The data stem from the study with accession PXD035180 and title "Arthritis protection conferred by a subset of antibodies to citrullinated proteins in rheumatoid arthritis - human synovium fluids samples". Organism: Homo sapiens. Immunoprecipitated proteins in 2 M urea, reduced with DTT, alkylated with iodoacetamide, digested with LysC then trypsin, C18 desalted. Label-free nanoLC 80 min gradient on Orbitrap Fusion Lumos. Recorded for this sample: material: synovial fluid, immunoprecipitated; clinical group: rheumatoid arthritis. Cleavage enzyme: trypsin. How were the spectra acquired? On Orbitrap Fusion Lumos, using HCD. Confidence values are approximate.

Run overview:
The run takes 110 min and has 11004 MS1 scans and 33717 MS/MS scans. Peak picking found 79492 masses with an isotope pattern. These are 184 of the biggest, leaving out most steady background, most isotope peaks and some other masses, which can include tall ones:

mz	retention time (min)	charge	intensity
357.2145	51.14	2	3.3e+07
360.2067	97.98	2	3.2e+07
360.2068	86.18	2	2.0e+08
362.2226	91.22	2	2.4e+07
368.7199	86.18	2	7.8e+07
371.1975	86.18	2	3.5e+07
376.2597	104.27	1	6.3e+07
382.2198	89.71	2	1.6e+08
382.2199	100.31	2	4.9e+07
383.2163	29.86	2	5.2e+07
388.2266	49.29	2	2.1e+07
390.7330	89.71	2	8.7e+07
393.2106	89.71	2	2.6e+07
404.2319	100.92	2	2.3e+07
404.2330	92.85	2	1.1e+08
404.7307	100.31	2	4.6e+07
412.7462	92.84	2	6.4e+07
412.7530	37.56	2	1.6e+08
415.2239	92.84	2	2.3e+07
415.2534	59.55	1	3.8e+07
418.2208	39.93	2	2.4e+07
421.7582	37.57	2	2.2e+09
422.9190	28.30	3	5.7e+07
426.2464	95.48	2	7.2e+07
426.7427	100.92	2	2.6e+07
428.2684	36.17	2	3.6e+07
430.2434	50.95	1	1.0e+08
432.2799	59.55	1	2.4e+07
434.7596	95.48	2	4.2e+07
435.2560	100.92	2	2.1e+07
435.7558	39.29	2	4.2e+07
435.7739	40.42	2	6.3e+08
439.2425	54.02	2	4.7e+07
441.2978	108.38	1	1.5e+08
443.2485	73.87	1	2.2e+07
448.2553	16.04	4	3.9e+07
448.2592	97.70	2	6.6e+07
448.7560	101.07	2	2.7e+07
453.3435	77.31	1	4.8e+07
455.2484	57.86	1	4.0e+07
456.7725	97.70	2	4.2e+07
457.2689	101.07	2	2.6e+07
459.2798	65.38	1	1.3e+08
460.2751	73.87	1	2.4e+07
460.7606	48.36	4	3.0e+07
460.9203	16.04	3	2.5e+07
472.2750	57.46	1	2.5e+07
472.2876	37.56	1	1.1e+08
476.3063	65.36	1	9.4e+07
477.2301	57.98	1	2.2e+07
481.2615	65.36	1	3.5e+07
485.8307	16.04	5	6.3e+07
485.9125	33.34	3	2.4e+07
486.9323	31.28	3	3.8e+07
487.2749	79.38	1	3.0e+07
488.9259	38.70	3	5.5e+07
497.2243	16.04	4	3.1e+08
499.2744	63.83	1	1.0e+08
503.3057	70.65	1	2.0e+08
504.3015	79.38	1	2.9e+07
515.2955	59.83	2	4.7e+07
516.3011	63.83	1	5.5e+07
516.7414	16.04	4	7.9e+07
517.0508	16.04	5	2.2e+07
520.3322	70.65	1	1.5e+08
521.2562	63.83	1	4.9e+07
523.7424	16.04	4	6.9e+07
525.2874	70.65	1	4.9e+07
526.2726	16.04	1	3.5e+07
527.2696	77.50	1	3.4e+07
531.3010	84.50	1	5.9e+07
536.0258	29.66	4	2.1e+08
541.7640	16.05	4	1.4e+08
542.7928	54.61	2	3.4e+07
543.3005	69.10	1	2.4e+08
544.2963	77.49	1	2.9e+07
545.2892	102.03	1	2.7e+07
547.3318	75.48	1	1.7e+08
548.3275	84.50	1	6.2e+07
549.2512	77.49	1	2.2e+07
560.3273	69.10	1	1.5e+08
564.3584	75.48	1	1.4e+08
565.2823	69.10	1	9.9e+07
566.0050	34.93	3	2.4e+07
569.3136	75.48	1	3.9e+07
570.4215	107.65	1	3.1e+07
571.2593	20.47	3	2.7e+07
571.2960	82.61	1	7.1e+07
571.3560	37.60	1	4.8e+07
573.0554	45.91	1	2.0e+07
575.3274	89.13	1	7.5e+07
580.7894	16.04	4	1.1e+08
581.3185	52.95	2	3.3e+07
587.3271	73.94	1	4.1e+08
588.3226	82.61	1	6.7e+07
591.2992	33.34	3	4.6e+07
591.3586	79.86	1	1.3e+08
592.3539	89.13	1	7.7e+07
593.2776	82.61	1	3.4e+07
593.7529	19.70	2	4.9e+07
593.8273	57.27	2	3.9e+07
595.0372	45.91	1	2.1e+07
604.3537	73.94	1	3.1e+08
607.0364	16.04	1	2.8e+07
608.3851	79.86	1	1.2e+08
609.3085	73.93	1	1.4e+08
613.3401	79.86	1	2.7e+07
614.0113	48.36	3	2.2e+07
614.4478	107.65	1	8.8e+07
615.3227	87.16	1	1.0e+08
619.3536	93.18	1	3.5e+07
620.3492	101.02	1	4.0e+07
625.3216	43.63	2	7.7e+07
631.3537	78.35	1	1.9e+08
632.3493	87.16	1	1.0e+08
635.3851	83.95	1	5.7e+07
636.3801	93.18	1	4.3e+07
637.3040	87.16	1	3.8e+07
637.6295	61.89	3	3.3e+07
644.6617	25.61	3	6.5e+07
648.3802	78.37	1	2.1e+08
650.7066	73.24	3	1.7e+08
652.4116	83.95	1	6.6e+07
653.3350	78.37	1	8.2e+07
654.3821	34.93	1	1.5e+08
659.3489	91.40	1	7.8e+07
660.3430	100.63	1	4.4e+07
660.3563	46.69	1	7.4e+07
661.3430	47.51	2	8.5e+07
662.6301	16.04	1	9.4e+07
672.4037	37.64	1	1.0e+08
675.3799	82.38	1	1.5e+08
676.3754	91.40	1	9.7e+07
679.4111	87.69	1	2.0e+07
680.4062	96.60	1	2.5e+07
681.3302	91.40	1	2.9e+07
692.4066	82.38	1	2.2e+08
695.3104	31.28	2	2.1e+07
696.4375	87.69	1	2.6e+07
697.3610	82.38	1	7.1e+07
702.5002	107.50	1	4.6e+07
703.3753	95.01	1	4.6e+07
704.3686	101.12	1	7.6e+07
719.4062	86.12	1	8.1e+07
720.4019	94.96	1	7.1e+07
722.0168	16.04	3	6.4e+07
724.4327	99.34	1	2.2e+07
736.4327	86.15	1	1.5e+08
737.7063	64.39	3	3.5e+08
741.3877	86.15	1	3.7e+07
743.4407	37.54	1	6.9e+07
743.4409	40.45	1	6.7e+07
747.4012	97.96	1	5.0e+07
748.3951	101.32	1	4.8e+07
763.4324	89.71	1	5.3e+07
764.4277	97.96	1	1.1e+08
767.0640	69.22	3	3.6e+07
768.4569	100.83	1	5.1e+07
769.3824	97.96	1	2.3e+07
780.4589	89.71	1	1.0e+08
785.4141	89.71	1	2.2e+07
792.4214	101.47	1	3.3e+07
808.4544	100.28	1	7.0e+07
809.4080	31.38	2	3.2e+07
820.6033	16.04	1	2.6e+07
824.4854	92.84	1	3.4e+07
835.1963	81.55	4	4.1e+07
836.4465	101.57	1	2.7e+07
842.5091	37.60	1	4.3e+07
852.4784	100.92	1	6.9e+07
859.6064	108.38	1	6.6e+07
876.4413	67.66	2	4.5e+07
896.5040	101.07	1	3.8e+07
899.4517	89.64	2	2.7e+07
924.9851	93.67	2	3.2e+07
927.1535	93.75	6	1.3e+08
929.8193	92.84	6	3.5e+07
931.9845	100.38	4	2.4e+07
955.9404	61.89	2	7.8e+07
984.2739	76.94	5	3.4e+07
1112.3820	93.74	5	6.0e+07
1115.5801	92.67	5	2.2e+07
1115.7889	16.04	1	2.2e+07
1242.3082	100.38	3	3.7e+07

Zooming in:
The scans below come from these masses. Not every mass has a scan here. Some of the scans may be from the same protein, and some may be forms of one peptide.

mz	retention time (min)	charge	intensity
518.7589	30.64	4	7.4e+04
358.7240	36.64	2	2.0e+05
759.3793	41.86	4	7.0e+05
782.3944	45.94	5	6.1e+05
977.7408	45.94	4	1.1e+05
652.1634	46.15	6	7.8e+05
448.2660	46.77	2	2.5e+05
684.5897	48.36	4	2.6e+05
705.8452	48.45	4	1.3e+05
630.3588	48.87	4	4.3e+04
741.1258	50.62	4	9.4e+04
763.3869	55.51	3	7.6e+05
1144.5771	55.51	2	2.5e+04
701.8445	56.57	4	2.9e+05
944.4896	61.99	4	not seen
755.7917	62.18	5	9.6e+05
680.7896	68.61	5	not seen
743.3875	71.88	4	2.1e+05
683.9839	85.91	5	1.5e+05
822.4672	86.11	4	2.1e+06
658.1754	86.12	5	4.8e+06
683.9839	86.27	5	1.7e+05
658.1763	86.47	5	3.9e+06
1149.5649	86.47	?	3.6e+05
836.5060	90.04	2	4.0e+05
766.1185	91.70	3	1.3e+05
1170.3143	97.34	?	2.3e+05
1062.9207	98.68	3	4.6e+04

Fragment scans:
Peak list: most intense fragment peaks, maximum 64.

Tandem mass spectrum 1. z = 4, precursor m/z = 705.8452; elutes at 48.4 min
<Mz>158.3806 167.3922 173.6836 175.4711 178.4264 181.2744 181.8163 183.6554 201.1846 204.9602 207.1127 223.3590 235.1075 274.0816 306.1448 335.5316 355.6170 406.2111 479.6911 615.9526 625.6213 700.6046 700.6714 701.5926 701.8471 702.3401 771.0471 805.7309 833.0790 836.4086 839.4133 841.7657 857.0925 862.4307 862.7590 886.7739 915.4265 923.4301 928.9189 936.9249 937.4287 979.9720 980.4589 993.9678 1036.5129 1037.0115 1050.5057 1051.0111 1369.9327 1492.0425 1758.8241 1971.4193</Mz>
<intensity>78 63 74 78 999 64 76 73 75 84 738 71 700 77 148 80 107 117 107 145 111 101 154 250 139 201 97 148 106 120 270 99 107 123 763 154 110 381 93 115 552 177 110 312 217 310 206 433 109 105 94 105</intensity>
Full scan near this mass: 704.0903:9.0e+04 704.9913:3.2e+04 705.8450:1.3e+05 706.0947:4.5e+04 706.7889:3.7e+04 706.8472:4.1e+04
Putative IDs:
* YAATS[Formyl]QVLLPSKDVM[Oxidation]QGTDEHVVC[Carbamidomethyl]K [doubtful]
* YAAT[Formyl]SQVLLPSKDVM[Oxidation]QGTDEHVVC[Carbamidomethyl]K [doubtful]
Protein: Immunoglobulin heavy constant mu (IGHM, P01871), if the peptide is right
Peak identities (top candidate): 207.1127 (a2) | 235.1075 (b2) | 306.1448 (b3) | 406.2111 (y3) | 615.9526 (y16(3+)) | 701.5926 (parent-NH3(4+)) | 701.8471 (parent-NH3(4+) isotope) | 805.7309 (b22(3+)) | 862.4307 (b8) | 862.7590 (y23(3+)) | 923.4301 (y16(2+)) | 979.9720 (y17(2+)) | 1036.5129 (y18(2+)) | 1037.0115 (y18(2+) isotope)

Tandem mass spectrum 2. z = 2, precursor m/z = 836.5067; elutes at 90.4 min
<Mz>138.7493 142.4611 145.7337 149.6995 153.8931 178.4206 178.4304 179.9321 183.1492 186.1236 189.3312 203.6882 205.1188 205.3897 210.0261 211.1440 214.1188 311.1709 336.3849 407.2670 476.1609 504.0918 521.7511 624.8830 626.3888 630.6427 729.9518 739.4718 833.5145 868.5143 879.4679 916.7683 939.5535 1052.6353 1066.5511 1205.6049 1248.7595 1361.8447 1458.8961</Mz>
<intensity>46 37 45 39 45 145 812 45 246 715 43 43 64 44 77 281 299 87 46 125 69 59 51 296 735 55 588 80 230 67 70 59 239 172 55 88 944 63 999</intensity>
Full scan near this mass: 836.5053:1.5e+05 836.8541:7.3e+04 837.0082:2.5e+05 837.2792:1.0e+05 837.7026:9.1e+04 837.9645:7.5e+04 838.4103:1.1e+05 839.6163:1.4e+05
Putative IDs:
* NVPLPVIAELPPKVSV [confident]
Protein: Immunoglobulin heavy constant mu (IGHM, P01871) (or a close relative)
Peak identities: 183.1492 (int(PL-CO)) | 186.1236 (a2) | 205.1188 (y2) | 211.1440 (int(PL)) | 214.1188 (b2) | 311.1709 (b3) | 407.2670 (int(VPLP)) | 624.8830 (y12(2+)) | 626.3888 (y6) | 729.9518 (y14(2+)) | 739.4718 (y7) | 868.5143 (y8) | 939.5535 (y9) | 1052.6353 (y10) | 1248.7595 (y12) | 1361.8447 (y13) | 1458.8961 (y14)

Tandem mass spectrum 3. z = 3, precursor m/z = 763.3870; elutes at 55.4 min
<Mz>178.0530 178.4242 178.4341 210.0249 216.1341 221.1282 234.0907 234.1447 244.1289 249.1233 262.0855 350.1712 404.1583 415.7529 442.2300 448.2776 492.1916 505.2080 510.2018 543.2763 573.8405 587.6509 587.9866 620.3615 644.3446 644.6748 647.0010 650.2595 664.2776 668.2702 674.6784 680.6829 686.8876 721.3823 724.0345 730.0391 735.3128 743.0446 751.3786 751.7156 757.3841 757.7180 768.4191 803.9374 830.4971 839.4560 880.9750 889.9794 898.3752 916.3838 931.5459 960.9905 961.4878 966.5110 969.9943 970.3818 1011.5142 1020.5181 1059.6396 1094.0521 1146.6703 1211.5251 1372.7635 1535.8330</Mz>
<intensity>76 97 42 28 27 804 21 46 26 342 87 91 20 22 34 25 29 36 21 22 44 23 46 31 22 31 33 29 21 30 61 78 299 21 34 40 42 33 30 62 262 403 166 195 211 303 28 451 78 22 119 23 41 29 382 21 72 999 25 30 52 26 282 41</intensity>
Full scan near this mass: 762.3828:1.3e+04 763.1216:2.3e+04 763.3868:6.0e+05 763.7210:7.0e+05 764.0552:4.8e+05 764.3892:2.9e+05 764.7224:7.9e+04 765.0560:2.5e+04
Putative IDs:
* TFTC[Carbamidomethyl]TAAYPESKTPLTATLSK [confident]
Protein: Immunoglobulin heavy constant alpha 1 (IGHA1, P01876)
Peak identities: 216.1341 (y2-H2O) | 221.1282 (a2) | 234.0907 (int(TC[Carbamidomethyl]-CO)) | 234.1447 (y2) | 244.1289 (int(TAA)) | 249.1233 (b2) | 262.0855 (int(TC[Carbamidomethyl])) | 350.1712 (b3) | 404.1583 (int(C[Carbamidomethyl]TAA)) | 415.7529 (y8(2+)) | 442.2300 (int(PESK)) | 448.2776 (y4) | 492.1916 (b4-H2O) | 510.2018 (b4) | 543.2763 (int(PESKT)) | 573.8405 (y11(2+)) | 620.3615 (y6) | 647.0010 (y18(3+)) | 664.2776 (b6-H2O) | 680.6829 (y19(3+)) | 686.8876 (y13(2+)) | 735.3128 (b7-H2O) | 757.3841 (parent-H2O(3+)) | 757.7180 (parent-NH3(3+)) | 768.4191 (y14(2+)) | 803.9374 (y15(2+)) | 830.4971 (y8) | 839.4560 (y16(2+)) | 880.9750 (y17-H2O(2+)) | 889.9794 (y17(2+)) | 898.3752 (b8-H2O) | 916.3838 (b8) | 931.5459 (y9) | 960.9905 (y18-H2O(2+)) | 961.4878 (y18-NH3(2+)) | 969.9943 (y18(2+)) | 1011.5142 (y19-H2O(2+)) | 1020.5181 (y19(2+)) | 1059.6396 (y10) | 1094.0521 (y20(2+)) | 1146.6703 (y11) | 1372.7635 (y13) | 1535.8330 (y14)

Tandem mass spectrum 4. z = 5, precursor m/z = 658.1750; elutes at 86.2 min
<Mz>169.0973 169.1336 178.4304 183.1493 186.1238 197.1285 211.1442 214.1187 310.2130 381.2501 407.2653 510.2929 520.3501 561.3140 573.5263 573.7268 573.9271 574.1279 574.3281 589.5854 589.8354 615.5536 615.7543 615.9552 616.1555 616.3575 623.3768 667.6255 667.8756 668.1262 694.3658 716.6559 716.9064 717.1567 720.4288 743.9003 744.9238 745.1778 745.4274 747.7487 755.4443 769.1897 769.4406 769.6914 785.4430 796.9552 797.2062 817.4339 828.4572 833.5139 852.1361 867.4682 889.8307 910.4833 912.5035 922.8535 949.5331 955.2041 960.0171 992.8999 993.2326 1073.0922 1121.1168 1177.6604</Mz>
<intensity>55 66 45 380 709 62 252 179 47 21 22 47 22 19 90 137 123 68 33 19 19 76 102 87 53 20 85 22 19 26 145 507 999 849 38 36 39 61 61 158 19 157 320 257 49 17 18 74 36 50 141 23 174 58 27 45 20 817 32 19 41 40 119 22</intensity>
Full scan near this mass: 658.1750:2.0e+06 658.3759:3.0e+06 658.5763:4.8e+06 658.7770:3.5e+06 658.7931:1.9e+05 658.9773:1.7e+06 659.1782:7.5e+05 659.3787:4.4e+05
Putative IDs:
* NVPLPVIAELPPKVSVFVPPRDGFFGNPRK [fairly confident]
Protein: Immunoglobulin heavy constant mu (IGHM, P01871) (or a close relative)
Peak identities: 186.1238 (a2) | 214.1187 (b2) | 310.2130 (int(VPL)) | 381.2501 (int(PVIA)) | 407.2653 (int(VPLP)) | 510.2929 (int(PVIAE)) | 520.3501 (int(PLPVI)) | 615.5536 (y28(5+)) | 615.7543 (y28(5+) isotope) | 615.9552 (y28(5+) 2nd isotope) | 616.1555 (y28(5+) 3rd isotope) | 623.3768 (int(PVIAEL)) | 694.3658 (y12(2+)) | 743.9003 (y13(2+)) | 747.7487 (y20(3+)) | 785.4430 (y21(3+)) | 817.4339 (y14(2+)) | 828.4572 (y22(3+)) | 852.1361 (y23(3+)) | 889.8307 (y24(3+)) | 910.4833 (y16(2+)) | 922.8535 (y25(3+)) | 955.2041 (y26(3+)) | 960.0171 (y17(2+)) | 992.8999 (y27(3+)) | 993.2326 (y27(3+) isotope) | 1121.1168 (y20(2+)) | 1177.6604 (y21(2+))

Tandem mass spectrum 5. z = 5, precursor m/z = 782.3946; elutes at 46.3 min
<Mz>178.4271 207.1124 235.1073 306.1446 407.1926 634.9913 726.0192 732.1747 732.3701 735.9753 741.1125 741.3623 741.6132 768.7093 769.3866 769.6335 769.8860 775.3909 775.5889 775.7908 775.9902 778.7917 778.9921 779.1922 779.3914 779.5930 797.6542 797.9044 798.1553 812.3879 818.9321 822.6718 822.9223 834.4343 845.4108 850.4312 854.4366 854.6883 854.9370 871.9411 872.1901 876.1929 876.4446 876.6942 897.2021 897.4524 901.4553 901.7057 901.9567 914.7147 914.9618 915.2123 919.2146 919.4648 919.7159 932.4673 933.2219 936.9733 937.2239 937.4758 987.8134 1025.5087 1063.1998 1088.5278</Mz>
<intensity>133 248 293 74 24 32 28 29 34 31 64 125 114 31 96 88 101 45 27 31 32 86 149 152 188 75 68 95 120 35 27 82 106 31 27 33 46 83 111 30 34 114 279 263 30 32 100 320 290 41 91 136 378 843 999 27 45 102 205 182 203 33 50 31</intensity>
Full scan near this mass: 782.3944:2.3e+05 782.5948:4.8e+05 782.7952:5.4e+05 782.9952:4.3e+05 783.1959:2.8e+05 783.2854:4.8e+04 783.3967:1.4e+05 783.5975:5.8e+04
Putative IDs:
* YAATSQVLLPSKDVMQGTDEHVVC[Carbamidomethyl]KVQHPNGNKEK [fairly confident]
Protein: Immunoglobulin heavy constant mu (IGHM, P01871)
Peak identities: 207.1124 (a2) | 235.1073 (b2) | 306.1446 (b3) | 407.1926 (b4) | 634.9913 (y16(3+)) | 726.0192 (y19(3+)) | 768.7093 (y20(3+)) | 778.7917 (parent-H2O(5+)) | 778.9921 (parent-NH3(5+)) | 779.1922 (parent-NH3(5+) isotope) | 779.3914 (parent-NH3(5+) 2nd isotope) | 779.5930 (parent-NH3(5+) 3rd isotope) | 812.3879 (y21(3+)) | 818.9321 (y14(2+)) | 834.4343 (b8) | 845.4108 (y22(3+)) | 936.9733 (b18-H2O(2+)) | 937.4758 (b18-NH3(2+)) | 987.8134 (y26(3+)) | 1025.5087 (y27(3+)) | 1063.1998 (y28(3+)) | 1088.5278 (y19(2+))

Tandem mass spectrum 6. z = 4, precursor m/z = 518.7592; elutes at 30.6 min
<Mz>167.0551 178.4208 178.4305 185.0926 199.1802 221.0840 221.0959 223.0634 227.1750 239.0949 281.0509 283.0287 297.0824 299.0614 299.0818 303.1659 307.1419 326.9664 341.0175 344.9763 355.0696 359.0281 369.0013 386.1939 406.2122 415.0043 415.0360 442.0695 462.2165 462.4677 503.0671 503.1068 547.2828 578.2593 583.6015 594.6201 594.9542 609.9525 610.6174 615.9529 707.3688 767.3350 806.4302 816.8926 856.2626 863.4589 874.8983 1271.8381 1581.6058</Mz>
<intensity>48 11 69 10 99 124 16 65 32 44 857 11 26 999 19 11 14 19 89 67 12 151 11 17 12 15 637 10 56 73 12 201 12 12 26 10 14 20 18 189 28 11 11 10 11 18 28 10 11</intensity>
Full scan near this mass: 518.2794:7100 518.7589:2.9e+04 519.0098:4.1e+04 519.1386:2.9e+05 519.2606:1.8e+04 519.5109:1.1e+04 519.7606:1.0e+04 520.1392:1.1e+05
Putative IDs:
* LLPSKDVM[Oxidation]QGTDEHVVC[Carbamidomethyl]K [leaning]
Protein: Immunoglobulin heavy constant mu (IGHM, P01871), if the peptide is right
Peak identities: 199.1802 (a2) | 227.1750 (b2) | 307.1419 (y2) | 386.1939 (y6(2+)) | 406.2122 (y3) | 462.2165 (y16(4+)) | 462.4677 (y16(4+) isotope) | 578.2593 (y10-NH3(2+)) | 583.6015 (y15(3+)) | 615.9529 (y16(3+)) | 767.3350 (y13(2+)) | 874.8983 (y15(2+))

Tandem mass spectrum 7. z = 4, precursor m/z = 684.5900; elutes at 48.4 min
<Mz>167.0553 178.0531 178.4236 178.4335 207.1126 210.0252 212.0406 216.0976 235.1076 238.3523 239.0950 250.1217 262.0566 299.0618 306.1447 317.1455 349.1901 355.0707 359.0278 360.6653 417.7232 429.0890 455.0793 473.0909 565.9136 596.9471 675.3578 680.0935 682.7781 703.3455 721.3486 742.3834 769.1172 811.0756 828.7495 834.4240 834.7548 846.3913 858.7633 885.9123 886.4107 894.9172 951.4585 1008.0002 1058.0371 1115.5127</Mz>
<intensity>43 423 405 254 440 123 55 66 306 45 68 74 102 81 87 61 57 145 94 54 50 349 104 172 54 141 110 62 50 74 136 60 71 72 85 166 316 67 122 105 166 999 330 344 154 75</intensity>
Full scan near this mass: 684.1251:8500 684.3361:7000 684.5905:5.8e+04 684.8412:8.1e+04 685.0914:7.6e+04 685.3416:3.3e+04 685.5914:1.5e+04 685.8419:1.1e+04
Against scan 5, the neutral mass is about 1172.61 Da lighter. Shared peaks include that scan's b2 and b3. Moved by the same mass, divided by the ion's charge: scan 5's y26(3+) to 596.9471 (y16(3+) here).
Putative IDs:
* YAATSQVLLPSKDVM[Oxidation]QGTDEHVVCK [fairly confident]
Protein: Immunoglobulin heavy constant mu (IGHM, P01871)
Peak identities: 207.1126 (a2) | 216.0976 (int(SQ)) | 235.1076 (b2) | 250.1217 (y2) | 306.1447 (b3) | 317.1455 (int(TSQ)) | 349.1901 (y3) | 596.9471 (y16(3+)) | 680.0935 (parent-H2O(4+)) | 703.3455 (b7-H2O) | 721.3486 (b7) | 846.3913 (y15(2+)) | 885.9123 (y16-H2O(2+)) | 886.4107 (y16-NH3(2+)) | 894.9172 (y16(2+)) | 951.4585 (y17(2+)) | 1008.0002 (y18(2+)) | 1115.5127 (y10)

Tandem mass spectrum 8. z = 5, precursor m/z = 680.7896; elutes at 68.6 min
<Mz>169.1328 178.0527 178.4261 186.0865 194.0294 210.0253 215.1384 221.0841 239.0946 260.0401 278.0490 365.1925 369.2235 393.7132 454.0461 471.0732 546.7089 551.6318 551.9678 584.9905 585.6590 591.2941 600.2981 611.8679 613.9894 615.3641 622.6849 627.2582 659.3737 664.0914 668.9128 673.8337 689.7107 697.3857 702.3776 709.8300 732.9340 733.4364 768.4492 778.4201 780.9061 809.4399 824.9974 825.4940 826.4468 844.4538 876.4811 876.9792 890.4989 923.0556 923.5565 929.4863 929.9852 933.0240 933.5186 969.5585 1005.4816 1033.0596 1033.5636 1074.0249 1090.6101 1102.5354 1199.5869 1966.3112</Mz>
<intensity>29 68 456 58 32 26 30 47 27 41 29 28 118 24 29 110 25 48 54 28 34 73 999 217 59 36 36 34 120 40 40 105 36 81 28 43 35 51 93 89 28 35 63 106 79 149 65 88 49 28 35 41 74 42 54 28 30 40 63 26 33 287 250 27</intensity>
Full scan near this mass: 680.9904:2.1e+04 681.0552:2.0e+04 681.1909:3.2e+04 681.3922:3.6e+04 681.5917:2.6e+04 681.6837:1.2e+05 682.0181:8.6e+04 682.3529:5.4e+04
Putative IDs:
* VQHPNGNKEKNVPLPVIAELPPKVSVFVPPR [fairly confident]
Protein: Immunoglobulin heavy constant mu (IGHM, P01871)
Peak identities: 365.1925 (b3) | 369.2235 (y3) | 551.6318 (b15(3+)) | 551.9678 (b15(3+) isotope) | 611.8679 (y11(2+)) | 615.3641 (y5) | 732.9340 (y13(2+)) | 733.4364 (y13(2+) isotope) | 768.4492 (y14(2+)) | 778.4201 (b14(2+)) | 824.9974 (y15(2+)) | 825.4940 (y15(2+) isotope) | 876.4811 (b16(2+)) | 876.9792 (b16(2+) isotope) | 923.0556 (y17(2+)) | 923.5565 (y17(2+) isotope) | 933.0240 (b17(2+)) | 933.5186 (b17(2+) isotope) | 1033.0596 (b19(2+)) | 1033.5636 (b19(2+) isotope)

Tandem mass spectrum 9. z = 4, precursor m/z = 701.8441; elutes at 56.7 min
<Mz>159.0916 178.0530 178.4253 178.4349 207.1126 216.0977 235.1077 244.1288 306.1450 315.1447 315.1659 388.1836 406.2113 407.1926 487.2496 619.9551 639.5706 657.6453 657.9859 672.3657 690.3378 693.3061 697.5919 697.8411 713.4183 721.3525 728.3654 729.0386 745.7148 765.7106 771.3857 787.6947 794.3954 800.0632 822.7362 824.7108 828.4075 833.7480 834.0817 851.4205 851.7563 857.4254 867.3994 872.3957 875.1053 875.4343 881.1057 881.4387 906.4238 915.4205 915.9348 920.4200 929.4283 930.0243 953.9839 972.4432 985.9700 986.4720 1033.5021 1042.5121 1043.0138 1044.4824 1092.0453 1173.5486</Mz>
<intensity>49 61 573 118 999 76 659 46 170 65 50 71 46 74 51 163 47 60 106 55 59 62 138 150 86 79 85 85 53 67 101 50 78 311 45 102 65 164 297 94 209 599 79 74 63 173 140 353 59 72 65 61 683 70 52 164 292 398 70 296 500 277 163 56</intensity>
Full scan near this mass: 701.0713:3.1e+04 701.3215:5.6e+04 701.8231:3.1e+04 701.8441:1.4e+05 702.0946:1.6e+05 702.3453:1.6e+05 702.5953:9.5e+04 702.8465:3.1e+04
Putative IDs:
* YAATSQVLLPS[Formyl]KDVMQGTDEHVVC[Carbamidomethyl]K [doubtful]
* YAATSQVLLPSK[Formyl]DVMQGTDEHVVC[Carbamidomethyl]K [doubtful]
Protein: Immunoglobulin heavy constant mu (IGHM, P01871), if the peptide is right
Peak identities (top candidate): 207.1126 (a2) | 216.0977 (int(SQ)) | 235.1077 (b2) | 244.1288 (int(S[Formyl]K)) | 306.1450 (b3) | 315.1659 (int(SQV)) | 388.1836 (int(ATSQ)) | 406.2113 (y3) | 407.1926 (b4) | 619.9551 (y16(3+)) | 657.6453 (y17(3+)) | 657.9859 (y17(3+) isotope) | 697.5919 (parent-NH3(4+)) | 697.8411 (parent-NH3(4+) isotope) | 721.3525 (b7) | 728.3654 (y19(3+)) | 771.3857 (y6) | 800.0632 (y21(3+)) | 833.7480 (y22(3+)) | 834.0817 (y22(3+) isotope) | 857.4254 (y23(3+)) | 872.3957 (y15-NH3(2+)) | 881.1057 (y24(3+)) | 881.4387 (y24(3+) isotope) | 920.4200 (y16-H2O(2+)) | 929.4283 (y16(2+)) | 985.9700 (y17(2+)) | 986.4720 (y17(2+) isotope) | 1033.5021 (y18-H2O(2+)) | 1042.5121 (y18(2+)) | 1043.0138 (y18(2+) isotope) | 1044.4824 (y9) | 1092.0453 (y19(2+))

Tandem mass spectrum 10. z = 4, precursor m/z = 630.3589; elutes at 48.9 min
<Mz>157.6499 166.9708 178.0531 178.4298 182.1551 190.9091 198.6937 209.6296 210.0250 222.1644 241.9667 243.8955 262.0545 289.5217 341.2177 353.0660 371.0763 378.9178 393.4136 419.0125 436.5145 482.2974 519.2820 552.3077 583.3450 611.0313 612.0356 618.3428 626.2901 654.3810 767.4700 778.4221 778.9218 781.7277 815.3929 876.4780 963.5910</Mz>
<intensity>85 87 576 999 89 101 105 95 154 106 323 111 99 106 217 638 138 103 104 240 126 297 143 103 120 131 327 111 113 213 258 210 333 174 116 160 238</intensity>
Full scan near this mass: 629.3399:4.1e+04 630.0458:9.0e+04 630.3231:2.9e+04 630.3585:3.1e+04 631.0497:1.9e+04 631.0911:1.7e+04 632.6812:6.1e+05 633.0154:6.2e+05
Relative to scan 8, this peptide measures about 881.51 Da lighter. Recurring here: scan 8's b14(2+) and b16(2+). Moved by the same mass, divided by the ion's charge: that scan's y17(2+) to 482.2974 (y9(2+) here).
Putative IDs:
* VQHPNGNKEKNVPLPVIAELPPK [tentative]
Protein: Immunoglobulin heavy constant mu (IGHM, P01871), if the peptide is right
Peak identities: 341.2177 (y3) | 482.2974 (y9(2+)) | 519.2820 (b14(3+)) | 583.3450 (y5) | 654.3810 (y6) | 767.4700 (y7) | 778.4221 (b14(2+)) | 778.9218 (b14(2+) isotope) | 876.4780 (b16(2+)) | 963.5910 (y9)

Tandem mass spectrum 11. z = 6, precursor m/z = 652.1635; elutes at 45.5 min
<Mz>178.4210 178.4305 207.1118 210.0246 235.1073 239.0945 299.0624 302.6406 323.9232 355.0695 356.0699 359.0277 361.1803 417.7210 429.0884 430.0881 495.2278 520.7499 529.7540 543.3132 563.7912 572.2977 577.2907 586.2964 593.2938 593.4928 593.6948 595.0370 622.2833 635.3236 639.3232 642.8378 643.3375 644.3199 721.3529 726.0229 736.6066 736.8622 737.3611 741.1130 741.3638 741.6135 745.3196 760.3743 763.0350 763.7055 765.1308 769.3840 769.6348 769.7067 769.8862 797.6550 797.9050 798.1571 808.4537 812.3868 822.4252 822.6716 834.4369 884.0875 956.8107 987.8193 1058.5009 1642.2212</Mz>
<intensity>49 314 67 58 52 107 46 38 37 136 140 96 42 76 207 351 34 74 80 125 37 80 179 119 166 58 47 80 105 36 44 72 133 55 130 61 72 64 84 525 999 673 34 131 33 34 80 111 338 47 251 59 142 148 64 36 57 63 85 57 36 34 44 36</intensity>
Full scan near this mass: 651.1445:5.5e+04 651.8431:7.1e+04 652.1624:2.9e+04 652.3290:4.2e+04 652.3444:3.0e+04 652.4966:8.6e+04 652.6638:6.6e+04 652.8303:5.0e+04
Same neutral mass as scan 5, at another charge. Shared peaks include scan 5's b2, b8, y19(3+), y21(3+) and y26(3+).
Putative IDs:
* YAATSQVLLPSKDVMQGTDEHVVC[Carbamidomethyl]KVQHPNGNKEK [tentative]
Protein: Immunoglobulin heavy constant mu (IGHM, P01871), if the peptide is right
Peak identities: 207.1118 (a2) | 235.1073 (b2) | 622.2833 (b6) | 721.3529 (b7) | 726.0229 (y19(3+)) | 812.3868 (y21(3+)) | 834.4369 (b8) | 987.8193 (y26(3+))

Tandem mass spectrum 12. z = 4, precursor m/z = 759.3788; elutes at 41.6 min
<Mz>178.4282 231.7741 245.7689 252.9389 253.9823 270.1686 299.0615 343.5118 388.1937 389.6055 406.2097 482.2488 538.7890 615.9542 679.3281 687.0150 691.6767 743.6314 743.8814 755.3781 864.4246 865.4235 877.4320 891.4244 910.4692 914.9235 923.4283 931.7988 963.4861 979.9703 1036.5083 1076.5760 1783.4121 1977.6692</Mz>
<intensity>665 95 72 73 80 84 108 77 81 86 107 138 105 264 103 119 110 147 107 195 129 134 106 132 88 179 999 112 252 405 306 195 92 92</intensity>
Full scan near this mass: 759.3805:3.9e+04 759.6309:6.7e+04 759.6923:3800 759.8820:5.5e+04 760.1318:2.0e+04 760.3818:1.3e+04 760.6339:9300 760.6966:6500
Putative IDs:
* GGKYAATSQVLLPSKDVM[Oxidation]QGTDEHVVC[Carbamidomethyl]K [tentative]
Protein: Immunoglobulin heavy constant mu (IGHM, P01871), if the peptide is right
Peak identities: 388.1937 (b4-H2O) | 406.2097 (b4) | 482.2488 (b10(2+)) | 538.7890 (b11(2+)) | 615.9542 (y16(3+)) | 755.3781 (b22(3+)) | 864.4246 (b9) | 865.4235 (b9 isotope) | 891.4244 (y16-CH4SO(2+)) | 914.9235 (y16-NH3(2+)) | 923.4283 (y16(2+)) | 963.4861 (b10) | 979.9703 (y17(2+)) | 1036.5083 (y18(2+)) | 1076.5760 (b11)

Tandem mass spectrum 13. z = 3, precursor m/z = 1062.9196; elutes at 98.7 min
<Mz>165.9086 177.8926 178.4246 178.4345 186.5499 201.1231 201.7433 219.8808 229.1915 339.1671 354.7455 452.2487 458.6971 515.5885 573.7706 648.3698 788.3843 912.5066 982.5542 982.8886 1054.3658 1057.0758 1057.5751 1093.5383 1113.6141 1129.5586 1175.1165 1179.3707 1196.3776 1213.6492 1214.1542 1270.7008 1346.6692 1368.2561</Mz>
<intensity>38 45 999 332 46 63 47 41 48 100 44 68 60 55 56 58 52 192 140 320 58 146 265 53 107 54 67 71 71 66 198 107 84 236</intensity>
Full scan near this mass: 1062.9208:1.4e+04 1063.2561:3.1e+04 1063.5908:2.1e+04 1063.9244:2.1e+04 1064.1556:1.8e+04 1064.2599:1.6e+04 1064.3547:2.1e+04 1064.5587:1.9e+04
Putative IDs:
* [Formyl]-NVPLPVIAELPPKVSVFVPPRDGFFGNPR [doubtful]
Protein: Immunoglobulin heavy constant mu (IGHM, P01871) (or a close relative), if the peptide is right
Peak identities: 339.1671 (b3) | 452.2487 (b4) | 648.3698 (b6) | 982.5542 (y27(3+)) | 982.8886 (y27(3+) isotope) | 1057.0758 (y19(2+)) | 1057.5751 (b10-NH3) | 1113.6141 (y20(2+)) | 1213.6492 (y22(2+)) | 1368.2561 (y25(2+))

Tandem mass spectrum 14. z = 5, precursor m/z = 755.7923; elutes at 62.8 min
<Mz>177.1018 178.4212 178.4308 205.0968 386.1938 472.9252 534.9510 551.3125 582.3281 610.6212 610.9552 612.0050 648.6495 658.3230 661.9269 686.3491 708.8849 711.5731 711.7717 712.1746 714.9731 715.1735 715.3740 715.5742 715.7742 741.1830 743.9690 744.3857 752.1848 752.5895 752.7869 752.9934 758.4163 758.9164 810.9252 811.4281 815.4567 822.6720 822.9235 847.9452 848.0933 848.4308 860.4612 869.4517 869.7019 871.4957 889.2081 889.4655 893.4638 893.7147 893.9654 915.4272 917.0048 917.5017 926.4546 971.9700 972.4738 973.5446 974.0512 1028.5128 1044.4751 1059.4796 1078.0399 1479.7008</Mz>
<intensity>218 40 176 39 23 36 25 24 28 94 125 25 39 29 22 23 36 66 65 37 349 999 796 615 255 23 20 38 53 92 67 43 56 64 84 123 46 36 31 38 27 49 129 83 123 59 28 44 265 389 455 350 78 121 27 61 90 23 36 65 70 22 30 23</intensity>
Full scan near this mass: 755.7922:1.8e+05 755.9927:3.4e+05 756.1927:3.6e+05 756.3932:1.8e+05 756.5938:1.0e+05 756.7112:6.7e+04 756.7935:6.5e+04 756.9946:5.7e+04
Putative IDs:
* GFPSVLRGGKYAATSQVLLPSKDVMQGTDEHVVC[Carbamidomethyl]K [fairly confident]
Protein: Immunoglobulin heavy constant mu (IGHM, P01871)
Peak identities: 177.1018 (a2) | 205.0968 (b2) | 386.1938 (y6(2+)) | 610.6212 (y16(3+)) | 610.9552 (y16(3+) isotope) | 714.9731 (y33(5+)) | 715.1735 (y33(5+) isotope) | 715.3740 (y33(5+) 2nd isotope) | 715.5742 (y33(5+) 3rd isotope) | 744.3857 (y34(5+)) | 752.1848 (parent-H2O(5+)) | 810.9252 (b16(2+)) | 811.4281 (b16(2+) isotope) | 848.0933 (y23(3+)) | 848.4308 (y23(3+) isotope) | 860.4612 (b17(2+)) | 915.4272 (y16(2+)) | 917.0048 (b18(2+)) | 917.5017 (b18(2+) isotope) | 971.9700 (y17(2+)) | 972.4738 (y17(2+) isotope) | 973.5446 (b19(2+)) | 974.0512 (b19(2+) isotope) | 1028.5128 (y18(2+)) | 1044.4751 (y9) | 1078.0399 (y19(2+))

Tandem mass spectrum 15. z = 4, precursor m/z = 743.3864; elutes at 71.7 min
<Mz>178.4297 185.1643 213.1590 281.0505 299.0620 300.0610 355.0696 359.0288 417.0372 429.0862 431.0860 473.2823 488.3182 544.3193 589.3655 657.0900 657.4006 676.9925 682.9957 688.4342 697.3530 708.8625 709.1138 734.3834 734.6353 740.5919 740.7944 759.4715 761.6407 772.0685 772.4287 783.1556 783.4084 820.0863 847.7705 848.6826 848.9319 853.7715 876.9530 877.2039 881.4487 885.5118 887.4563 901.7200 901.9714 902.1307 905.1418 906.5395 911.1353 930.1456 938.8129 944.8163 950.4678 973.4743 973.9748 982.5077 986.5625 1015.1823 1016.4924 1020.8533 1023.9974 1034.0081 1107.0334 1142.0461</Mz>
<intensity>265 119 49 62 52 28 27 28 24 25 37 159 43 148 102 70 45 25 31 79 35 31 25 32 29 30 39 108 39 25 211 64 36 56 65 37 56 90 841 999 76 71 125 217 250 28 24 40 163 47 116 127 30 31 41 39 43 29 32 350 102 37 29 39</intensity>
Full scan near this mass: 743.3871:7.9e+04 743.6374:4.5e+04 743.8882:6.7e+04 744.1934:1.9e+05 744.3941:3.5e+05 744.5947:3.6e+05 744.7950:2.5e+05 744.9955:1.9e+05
Putative IDs:
* EKYLTWASRQEPSQGTTTFAVTSILR [fairly confident]
Protein: Immunoglobulin heavy constant alpha 1 (IGHA1, P01876)
Peak identities: 488.3182 (y4) | 589.3655 (y5) | 688.4342 (y6) | 759.4715 (y7) | 905.1418 (y24(3+)) | 906.5395 (y8) | 973.4743 (b17-H2O(2+)) | 973.9748 (b17-H2O(2+) isotope) | 1023.9974 (b18-H2O(2+)) | 1142.0461 (b20(2+))

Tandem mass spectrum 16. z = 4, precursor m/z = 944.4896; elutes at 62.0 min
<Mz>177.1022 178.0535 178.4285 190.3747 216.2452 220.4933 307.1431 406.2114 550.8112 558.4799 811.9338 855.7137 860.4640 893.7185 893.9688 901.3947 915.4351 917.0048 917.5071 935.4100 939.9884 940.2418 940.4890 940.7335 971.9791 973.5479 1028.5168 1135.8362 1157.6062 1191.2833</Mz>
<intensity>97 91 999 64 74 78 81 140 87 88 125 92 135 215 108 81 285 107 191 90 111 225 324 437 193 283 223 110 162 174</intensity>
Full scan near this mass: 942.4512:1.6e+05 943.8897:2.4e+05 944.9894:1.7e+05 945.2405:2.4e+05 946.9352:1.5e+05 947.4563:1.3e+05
The same neutral mass as scan 14, at another charge. Recurring here: scan 14's b17(2+), b18(2+), b19(2+), y16(2+), y17(2+) and y18(2+).
Putative IDs:
* GFPSVLRGGKYAATSQVLLPSKDVMQGTDEHVVC[Carbamidomethyl]K [tentative]
Protein: Immunoglobulin heavy constant mu (IGHM, P01871), if the peptide is right
Peak identities: 177.1022 (a2) | 307.1431 (y2) | 406.2114 (y3) | 860.4640 (b17(2+)) | 915.4351 (y16(2+)) | 917.0048 (b18(2+)) | 917.5071 (b18(2+) isotope) | 939.9884 (parent-H2O(4+)) | 940.2418 (parent-NH3(4+)) | 940.4890 (parent-NH3(4+) isotope) | 940.7335 (parent-NH3(4+) 2nd isotope) | 971.9791 (y17(2+)) | 973.5479 (b19(2+)) | 1028.5168 (y18(2+))

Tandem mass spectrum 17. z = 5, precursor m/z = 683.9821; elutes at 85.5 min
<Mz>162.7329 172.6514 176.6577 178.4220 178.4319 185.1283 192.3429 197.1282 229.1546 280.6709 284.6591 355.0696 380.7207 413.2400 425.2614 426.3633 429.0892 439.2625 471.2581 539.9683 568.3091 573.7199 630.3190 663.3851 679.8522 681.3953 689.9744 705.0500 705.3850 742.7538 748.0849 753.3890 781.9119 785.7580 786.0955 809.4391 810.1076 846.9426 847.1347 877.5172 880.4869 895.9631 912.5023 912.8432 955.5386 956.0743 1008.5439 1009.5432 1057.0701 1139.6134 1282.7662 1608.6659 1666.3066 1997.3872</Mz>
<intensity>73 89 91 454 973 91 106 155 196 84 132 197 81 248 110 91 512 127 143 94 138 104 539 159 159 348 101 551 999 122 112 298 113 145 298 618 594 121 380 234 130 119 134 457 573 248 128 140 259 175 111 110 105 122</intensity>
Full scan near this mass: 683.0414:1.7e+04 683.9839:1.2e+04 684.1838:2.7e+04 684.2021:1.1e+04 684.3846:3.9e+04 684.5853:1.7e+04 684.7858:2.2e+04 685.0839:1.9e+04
Putative IDs:
* EKNVPLPVIAELPPKVSVFVPPRDGFFGNPR [fairly confident]
Protein: Immunoglobulin heavy constant mu (IGHM, P01871)
Peak identities: 284.6591 (b5(2+)) | 380.7207 (b7-H2O(2+)) | 413.2400 (int(VIAE)) | 439.2625 (b8(2+)) | 471.2581 (b4) | 568.3091 (b5) | 630.3190 (y11(2+)) | 663.3851 (b6-H2O) | 679.8522 (y12(2+)) | 681.3953 (b6) | 705.0500 (y19(3+)) | 705.3850 (y19(3+) isotope) | 742.7538 (y20(3+)) | 753.3890 (y13(2+)) | 785.7580 (y21(3+)) | 786.0955 (y21(3+) isotope) | 809.4391 (y22(3+)) | 847.1347 (y23(3+)) | 877.5172 (b8) | 895.9631 (y16(2+)) | 912.5023 (y25(3+)) | 956.0743 (b18(2+)) | 1008.5439 (y18(2+)) | 1057.0701 (y19(2+))

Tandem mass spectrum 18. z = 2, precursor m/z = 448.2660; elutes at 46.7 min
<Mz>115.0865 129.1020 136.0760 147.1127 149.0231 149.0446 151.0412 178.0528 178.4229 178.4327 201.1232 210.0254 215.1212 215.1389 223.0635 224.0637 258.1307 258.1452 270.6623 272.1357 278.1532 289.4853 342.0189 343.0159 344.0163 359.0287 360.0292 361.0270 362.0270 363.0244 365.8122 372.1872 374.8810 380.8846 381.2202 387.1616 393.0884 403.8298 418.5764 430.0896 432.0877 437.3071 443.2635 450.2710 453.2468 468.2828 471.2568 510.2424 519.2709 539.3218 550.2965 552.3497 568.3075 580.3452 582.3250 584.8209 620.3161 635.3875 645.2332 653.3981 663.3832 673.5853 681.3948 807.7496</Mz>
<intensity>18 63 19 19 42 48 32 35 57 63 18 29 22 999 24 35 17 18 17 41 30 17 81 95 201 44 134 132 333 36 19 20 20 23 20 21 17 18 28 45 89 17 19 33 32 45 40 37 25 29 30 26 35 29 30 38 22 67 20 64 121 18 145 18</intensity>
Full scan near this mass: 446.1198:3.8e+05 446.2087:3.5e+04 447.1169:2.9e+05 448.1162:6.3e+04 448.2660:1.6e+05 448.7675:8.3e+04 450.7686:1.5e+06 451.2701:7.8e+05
Relative to scan 17, the neutral mass is about 2520.36 Da lighter. Shared peaks include that scan's b4, b5 and b6.
Putative IDs:
* EKNVPLPV [fairly confident]
Protein: Immunoglobulin heavy constant mu (IGHM, P01871)
Peak identities: 215.1389 (y2) | 258.1452 (b2) | 372.1872 (b3) | 443.2635 (a4) | 453.2468 (b4-H2O) | 471.2568 (b4) | 550.2965 (b5-H2O) | 568.3075 (b5) | 653.3981 (a6) | 663.3832 (b6-H2O) | 681.3948 (b6)

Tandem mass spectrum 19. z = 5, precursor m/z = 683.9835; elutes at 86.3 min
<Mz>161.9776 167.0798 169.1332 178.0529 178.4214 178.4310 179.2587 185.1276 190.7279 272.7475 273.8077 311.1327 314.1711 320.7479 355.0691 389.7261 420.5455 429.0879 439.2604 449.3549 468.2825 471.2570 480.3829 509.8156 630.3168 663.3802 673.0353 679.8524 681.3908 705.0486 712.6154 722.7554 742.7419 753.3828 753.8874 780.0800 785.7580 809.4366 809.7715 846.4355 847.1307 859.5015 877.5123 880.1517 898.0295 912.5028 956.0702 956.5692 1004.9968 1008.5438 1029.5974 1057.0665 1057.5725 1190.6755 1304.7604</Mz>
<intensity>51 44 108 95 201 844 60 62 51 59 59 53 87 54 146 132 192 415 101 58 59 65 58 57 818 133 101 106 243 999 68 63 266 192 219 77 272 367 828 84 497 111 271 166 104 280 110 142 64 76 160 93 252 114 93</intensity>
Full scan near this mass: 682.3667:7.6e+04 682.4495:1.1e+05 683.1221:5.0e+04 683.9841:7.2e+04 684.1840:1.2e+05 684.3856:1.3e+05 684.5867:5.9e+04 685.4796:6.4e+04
Same precursor as scan 17. The peaks in common include scan 17's y18(2+), y19(2+), y19(3+), y20(3+), y21(3+), y22(3+), y23(3+) and y25(3+).
Putative IDs:
* EKNVPLPVIAELPPKVSVFVPPRDGFFGNPR [fairly confident]
Protein: Immunoglobulin heavy constant mu (IGHM, P01871)
Peak identities: 185.1276 (int(IA)) | 314.1711 (int(IAE)) | 389.7261 (b7(2+)) | 420.5455 (y11(3+)) | 439.2604 (b8(2+)) | 471.2570 (b4) | 630.3168 (y11(2+)) | 663.3802 (b6-H2O) | 679.8524 (y12(2+)) | 681.3908 (b6) | 705.0486 (y19(3+)) | 742.7419 (y20(3+)) | 753.3828 (y13(2+)) | 753.8874 (y13(2+) isotope) | 785.7580 (y21(3+)) | 809.4366 (y22(3+)) | 809.7715 (y22(3+) isotope) | 846.4355 (y15(2+)) | 847.1307 (y23(3+)) | 859.5015 (b8-H2O) | 877.5123 (b8) | 880.1517 (y24(3+)) | 912.5028 (y25(3+)) | 956.0702 (b18(2+)) | 956.5692 (b18(2+) isotope) | 1008.5438 (y18(2+)) | 1029.5974 (b19(2+)) | 1057.0665 (y19(2+)) | 1190.6755 (b11)

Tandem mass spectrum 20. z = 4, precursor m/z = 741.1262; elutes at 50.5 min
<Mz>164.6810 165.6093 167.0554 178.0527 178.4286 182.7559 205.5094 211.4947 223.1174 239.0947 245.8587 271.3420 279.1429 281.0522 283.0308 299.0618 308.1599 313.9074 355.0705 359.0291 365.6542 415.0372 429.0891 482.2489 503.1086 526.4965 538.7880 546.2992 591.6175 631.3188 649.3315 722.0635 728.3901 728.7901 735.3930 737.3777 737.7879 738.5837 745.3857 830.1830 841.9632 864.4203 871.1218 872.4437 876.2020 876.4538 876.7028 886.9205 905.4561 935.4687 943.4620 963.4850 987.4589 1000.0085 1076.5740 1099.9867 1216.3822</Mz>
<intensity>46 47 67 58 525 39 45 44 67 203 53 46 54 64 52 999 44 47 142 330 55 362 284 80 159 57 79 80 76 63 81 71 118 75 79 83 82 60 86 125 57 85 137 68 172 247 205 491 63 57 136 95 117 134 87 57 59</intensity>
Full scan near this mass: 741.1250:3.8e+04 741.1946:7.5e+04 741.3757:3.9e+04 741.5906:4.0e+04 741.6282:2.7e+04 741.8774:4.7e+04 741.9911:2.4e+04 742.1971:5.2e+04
Putative IDs:
* GGKYAATSQVLLPSKDVMQGTDEHVVCK [tentative]
Protein: Immunoglobulin heavy constant mu (IGHM, P01871), if the peptide is right
Peak identities: 482.2489 (b10(2+)) | 538.7880 (b11(2+)) | 591.6175 (y16(3+)) | 631.3188 (b7-H2O) | 649.3315 (b7) | 864.4203 (b9) | 886.9205 (y16(2+)) | 943.4620 (y17(2+)) | 963.4850 (b10) | 987.4589 (y9) | 1000.0085 (y18(2+)) | 1076.5740 (b11)

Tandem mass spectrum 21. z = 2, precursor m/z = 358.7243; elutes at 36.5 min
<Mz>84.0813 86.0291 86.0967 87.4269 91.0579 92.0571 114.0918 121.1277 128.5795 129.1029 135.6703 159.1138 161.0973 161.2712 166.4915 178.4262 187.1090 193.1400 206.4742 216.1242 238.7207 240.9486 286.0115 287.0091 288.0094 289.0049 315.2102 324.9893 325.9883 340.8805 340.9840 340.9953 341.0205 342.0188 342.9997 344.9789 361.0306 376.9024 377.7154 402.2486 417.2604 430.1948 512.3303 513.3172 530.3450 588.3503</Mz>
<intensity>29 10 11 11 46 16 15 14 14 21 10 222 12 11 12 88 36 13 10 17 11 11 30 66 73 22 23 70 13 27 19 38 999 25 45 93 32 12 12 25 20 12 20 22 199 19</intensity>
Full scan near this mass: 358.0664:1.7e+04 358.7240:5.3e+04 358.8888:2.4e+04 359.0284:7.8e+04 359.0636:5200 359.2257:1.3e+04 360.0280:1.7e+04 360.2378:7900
Putative IDs:
* SVLRGGK [leaning]
Protein: Immunoglobulin heavy constant mu (IGHM, P01871) (or a close relative), if the peptide is right
Peak identities: 84.0813 (immonium K-NH3) | 86.0967 (immonium L/I) | 129.1029 (y1-H2O) | 159.1138 (a2) | 187.1090 (b2) | 315.2102 (y6(2+)) | 417.2604 (y4) | 513.3172 (b5) | 530.3450 (y5)

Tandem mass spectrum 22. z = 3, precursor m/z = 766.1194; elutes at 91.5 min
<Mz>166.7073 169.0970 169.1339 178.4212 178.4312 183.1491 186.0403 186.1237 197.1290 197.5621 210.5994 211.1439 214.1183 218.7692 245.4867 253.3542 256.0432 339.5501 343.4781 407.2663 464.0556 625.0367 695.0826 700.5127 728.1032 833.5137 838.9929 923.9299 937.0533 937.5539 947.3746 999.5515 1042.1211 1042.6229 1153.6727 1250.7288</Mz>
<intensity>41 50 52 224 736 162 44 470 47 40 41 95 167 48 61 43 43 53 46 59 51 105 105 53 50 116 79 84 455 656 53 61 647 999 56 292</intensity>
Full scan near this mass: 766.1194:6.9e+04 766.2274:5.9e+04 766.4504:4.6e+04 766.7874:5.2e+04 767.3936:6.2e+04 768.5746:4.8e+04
Putative IDs:
* NVPLPVIAELPPKVS[Formyl]VFVPPR [tentative]
Protein: Immunoglobulin heavy constant mu (IGHM, P01871) (or a close relative), if the peptide is right
Peak identities: 186.1237 (a2) | 214.1183 (b2) | 407.2663 (int(VPLP)) | 695.0826 (y19(3+)) | 728.1032 (y20(3+)) | 838.9929 (y15(2+)) | 937.0533 (y17(2+)) | 937.5539 (y17(2+) isotope) | 1042.1211 (y19(2+)) | 1042.6229 (y19(2+) isotope) | 1153.6727 (y10) | 1250.7288 (y11)

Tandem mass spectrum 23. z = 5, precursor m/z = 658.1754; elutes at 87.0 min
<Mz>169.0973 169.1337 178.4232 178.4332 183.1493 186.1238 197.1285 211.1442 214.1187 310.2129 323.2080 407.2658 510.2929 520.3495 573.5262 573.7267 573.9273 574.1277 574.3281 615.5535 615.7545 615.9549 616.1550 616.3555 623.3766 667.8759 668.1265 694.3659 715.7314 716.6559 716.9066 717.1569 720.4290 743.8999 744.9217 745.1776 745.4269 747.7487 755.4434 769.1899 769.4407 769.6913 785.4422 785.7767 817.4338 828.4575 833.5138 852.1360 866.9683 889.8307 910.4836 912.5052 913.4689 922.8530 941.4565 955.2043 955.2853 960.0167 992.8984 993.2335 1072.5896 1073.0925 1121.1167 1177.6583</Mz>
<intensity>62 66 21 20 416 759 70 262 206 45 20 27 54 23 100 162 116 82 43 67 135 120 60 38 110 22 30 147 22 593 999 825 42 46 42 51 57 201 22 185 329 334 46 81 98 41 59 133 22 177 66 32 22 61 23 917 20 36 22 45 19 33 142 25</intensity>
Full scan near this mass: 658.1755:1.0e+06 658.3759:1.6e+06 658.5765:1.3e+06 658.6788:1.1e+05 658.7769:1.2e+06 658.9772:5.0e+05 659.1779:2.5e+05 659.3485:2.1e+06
The same precursor as scan 4. The peaks in common include scan 4's y21(3+), y22(3+), y23(3+), y24(3+), y25(3+), y26(3+), y27(3+) and y28(5+).
Putative IDs:
* NVPLPVIAELPPKVSVFVPPRDGFFGNPRK [confident]
Protein: Immunoglobulin heavy constant mu (IGHM, P01871) (or a close relative)
Peak identities: 186.1238 (a2) | 214.1187 (b2) | 310.2129 (int(VPL)) | 323.2080 (int(PPK)) | 407.2658 (int(VPLP)) | 510.2929 (int(PVIAE)) | 520.3495 (int(PLPVI)) | 615.5535 (y28(5+)) | 615.7545 (y28(5+) isotope) | 615.9549 (y28(5+) 2nd isotope) | 616.1550 (y28(5+) 3rd isotope) | 623.3766 (int(PVIAEL)) | 694.3659 (y12(2+)) | 743.8999 (y13(2+)) | 747.7487 (y20(3+)) | 785.4422 (y21(3+)) | 785.7767 (y21(3+) isotope) | 817.4338 (y14(2+)) | 828.4575 (y22(3+)) | 852.1360 (y23(3+)) | 866.9683 (y15(2+)) | 889.8307 (y24(3+)) | 910.4836 (y16(2+)) | 922.8530 (y25(3+)) | 955.2043 (y26(3+)) | 960.0167 (y17(2+)) | 992.8984 (y27(3+)) | 993.2335 (y27(3+) isotope) | 1072.5896 (y19(2+)) | 1073.0925 (y19(2+) isotope) | 1121.1167 (y20(2+)) | 1177.6583 (y21(2+))

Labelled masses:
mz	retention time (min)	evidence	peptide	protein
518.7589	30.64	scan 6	LLPSKDVM[Oxidation]QGTDEHVVC[Carbamidomethyl]K (uncertain)	IGHM, if the peptide is right
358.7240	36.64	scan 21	SVLRGGK (uncertain)	IGHM (or a close relative), if the peptide is right
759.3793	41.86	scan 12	GGKYAATSQVLLPSKDVM[Oxidation]QGTDEHVVC[Carbamidomethyl]K (uncertain)	IGHM, if the peptide is right
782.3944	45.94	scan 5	YAATSQVLLPSKDVMQGTDEHVVC[Carbamidomethyl]KVQHPNGNKEK	IGHM
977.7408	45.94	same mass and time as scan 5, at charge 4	YAATSQVLLPSKDVMQGTDEHVVC[Carbamidomethyl]KVQHPNGNKEK	IGHM
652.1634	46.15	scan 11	YAATSQVLLPSKDVMQGTDEHVVC[Carbamidomethyl]KVQHPNGNKEK (uncertain)	IGHM, if the peptide is right
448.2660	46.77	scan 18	EKNVPLPV	IGHM
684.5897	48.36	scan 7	YAATSQVLLPSKDVM[Oxidation]QGTDEHVVCK	IGHM
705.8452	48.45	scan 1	YAATS[Formyl]QVLLPSKDVM[Oxidation]QGTDEHVVC[Carbamidomethyl]K (only a guess)	IGHM, if the peptide is right
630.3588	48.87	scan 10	VQHPNGNKEKNVPLPVIAELPPK (uncertain)	IGHM, if the peptide is right
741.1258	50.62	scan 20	GGKYAATSQVLLPSKDVMQGTDEHVVCK (uncertain)	IGHM, if the peptide is right
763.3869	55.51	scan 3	TFTC[Carbamidomethyl]TAAYPESKTPLTATLSK	IGHA1
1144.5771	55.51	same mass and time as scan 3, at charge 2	TFTC[Carbamidomethyl]TAAYPESKTPLTATLSK	IGHA1
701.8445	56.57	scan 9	YAATSQVLLPS[Formyl]KDVMQGTDEHVVC[Carbamidomethyl]K (only a guess)	IGHM, if the peptide is right
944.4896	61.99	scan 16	GFPSVLRGGKYAATSQVLLPSKDVMQGTDEHVVC[Carbamidomethyl]K (uncertain)	IGHM, if the peptide is right
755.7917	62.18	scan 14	GFPSVLRGGKYAATSQVLLPSKDVMQGTDEHVVC[Carbamidomethyl]K	IGHM
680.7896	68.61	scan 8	VQHPNGNKEKNVPLPVIAELPPKVSVFVPPR	IGHM
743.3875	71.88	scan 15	EKYLTWASRQEPSQGTTTFAVTSILR	IGHA1
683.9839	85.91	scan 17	EKNVPLPVIAELPPKVSVFVPPRDGFFGNPR	IGHM
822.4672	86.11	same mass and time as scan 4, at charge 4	NVPLPVIAELPPKVSVFVPPRDGFFGNPRK	IGHM (or a close relative)
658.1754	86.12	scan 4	NVPLPVIAELPPKVSVFVPPRDGFFGNPRK	IGHM (or a close relative)
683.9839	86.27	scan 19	EKNVPLPVIAELPPKVSVFVPPRDGFFGNPR	IGHM
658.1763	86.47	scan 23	NVPLPVIAELPPKVSVFVPPRDGFFGNPRK	IGHM (or a close relative)
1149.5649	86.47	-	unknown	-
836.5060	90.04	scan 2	NVPLPVIAELPPKVSV	IGHM (or a close relative)
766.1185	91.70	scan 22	NVPLPVIAELPPKVS[Formyl]VFVPPR (only a guess)	IGHM (or a close relative), if the peptide is right
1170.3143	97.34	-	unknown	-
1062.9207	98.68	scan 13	[Formyl]-NVPLPVIAELPPKVSVFVPPRDGFFGNPR (only a guess)	IGHM (or a close relative), if the peptide is right

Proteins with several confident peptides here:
- Scans 2, 4, 5, 7, 8, 14, 17, 18, 19 and 23: 8 peptides of Immunoglobulin heavy constant mu (IGHM, P01871). These scans cover residues 55-129 of its 474 residues. 2 of the peptides could also come from a close relative. Scans 1, 6, 9, 10, 11, 12, 13, 16, 20, 21 and 22 may belong here too.
- Scans 3 and 15: 2 peptides of Immunoglobulin heavy constant alpha 1 (IGHA1, P01876). These scans cover residues 201-221 and 274-299 of its 398 residues.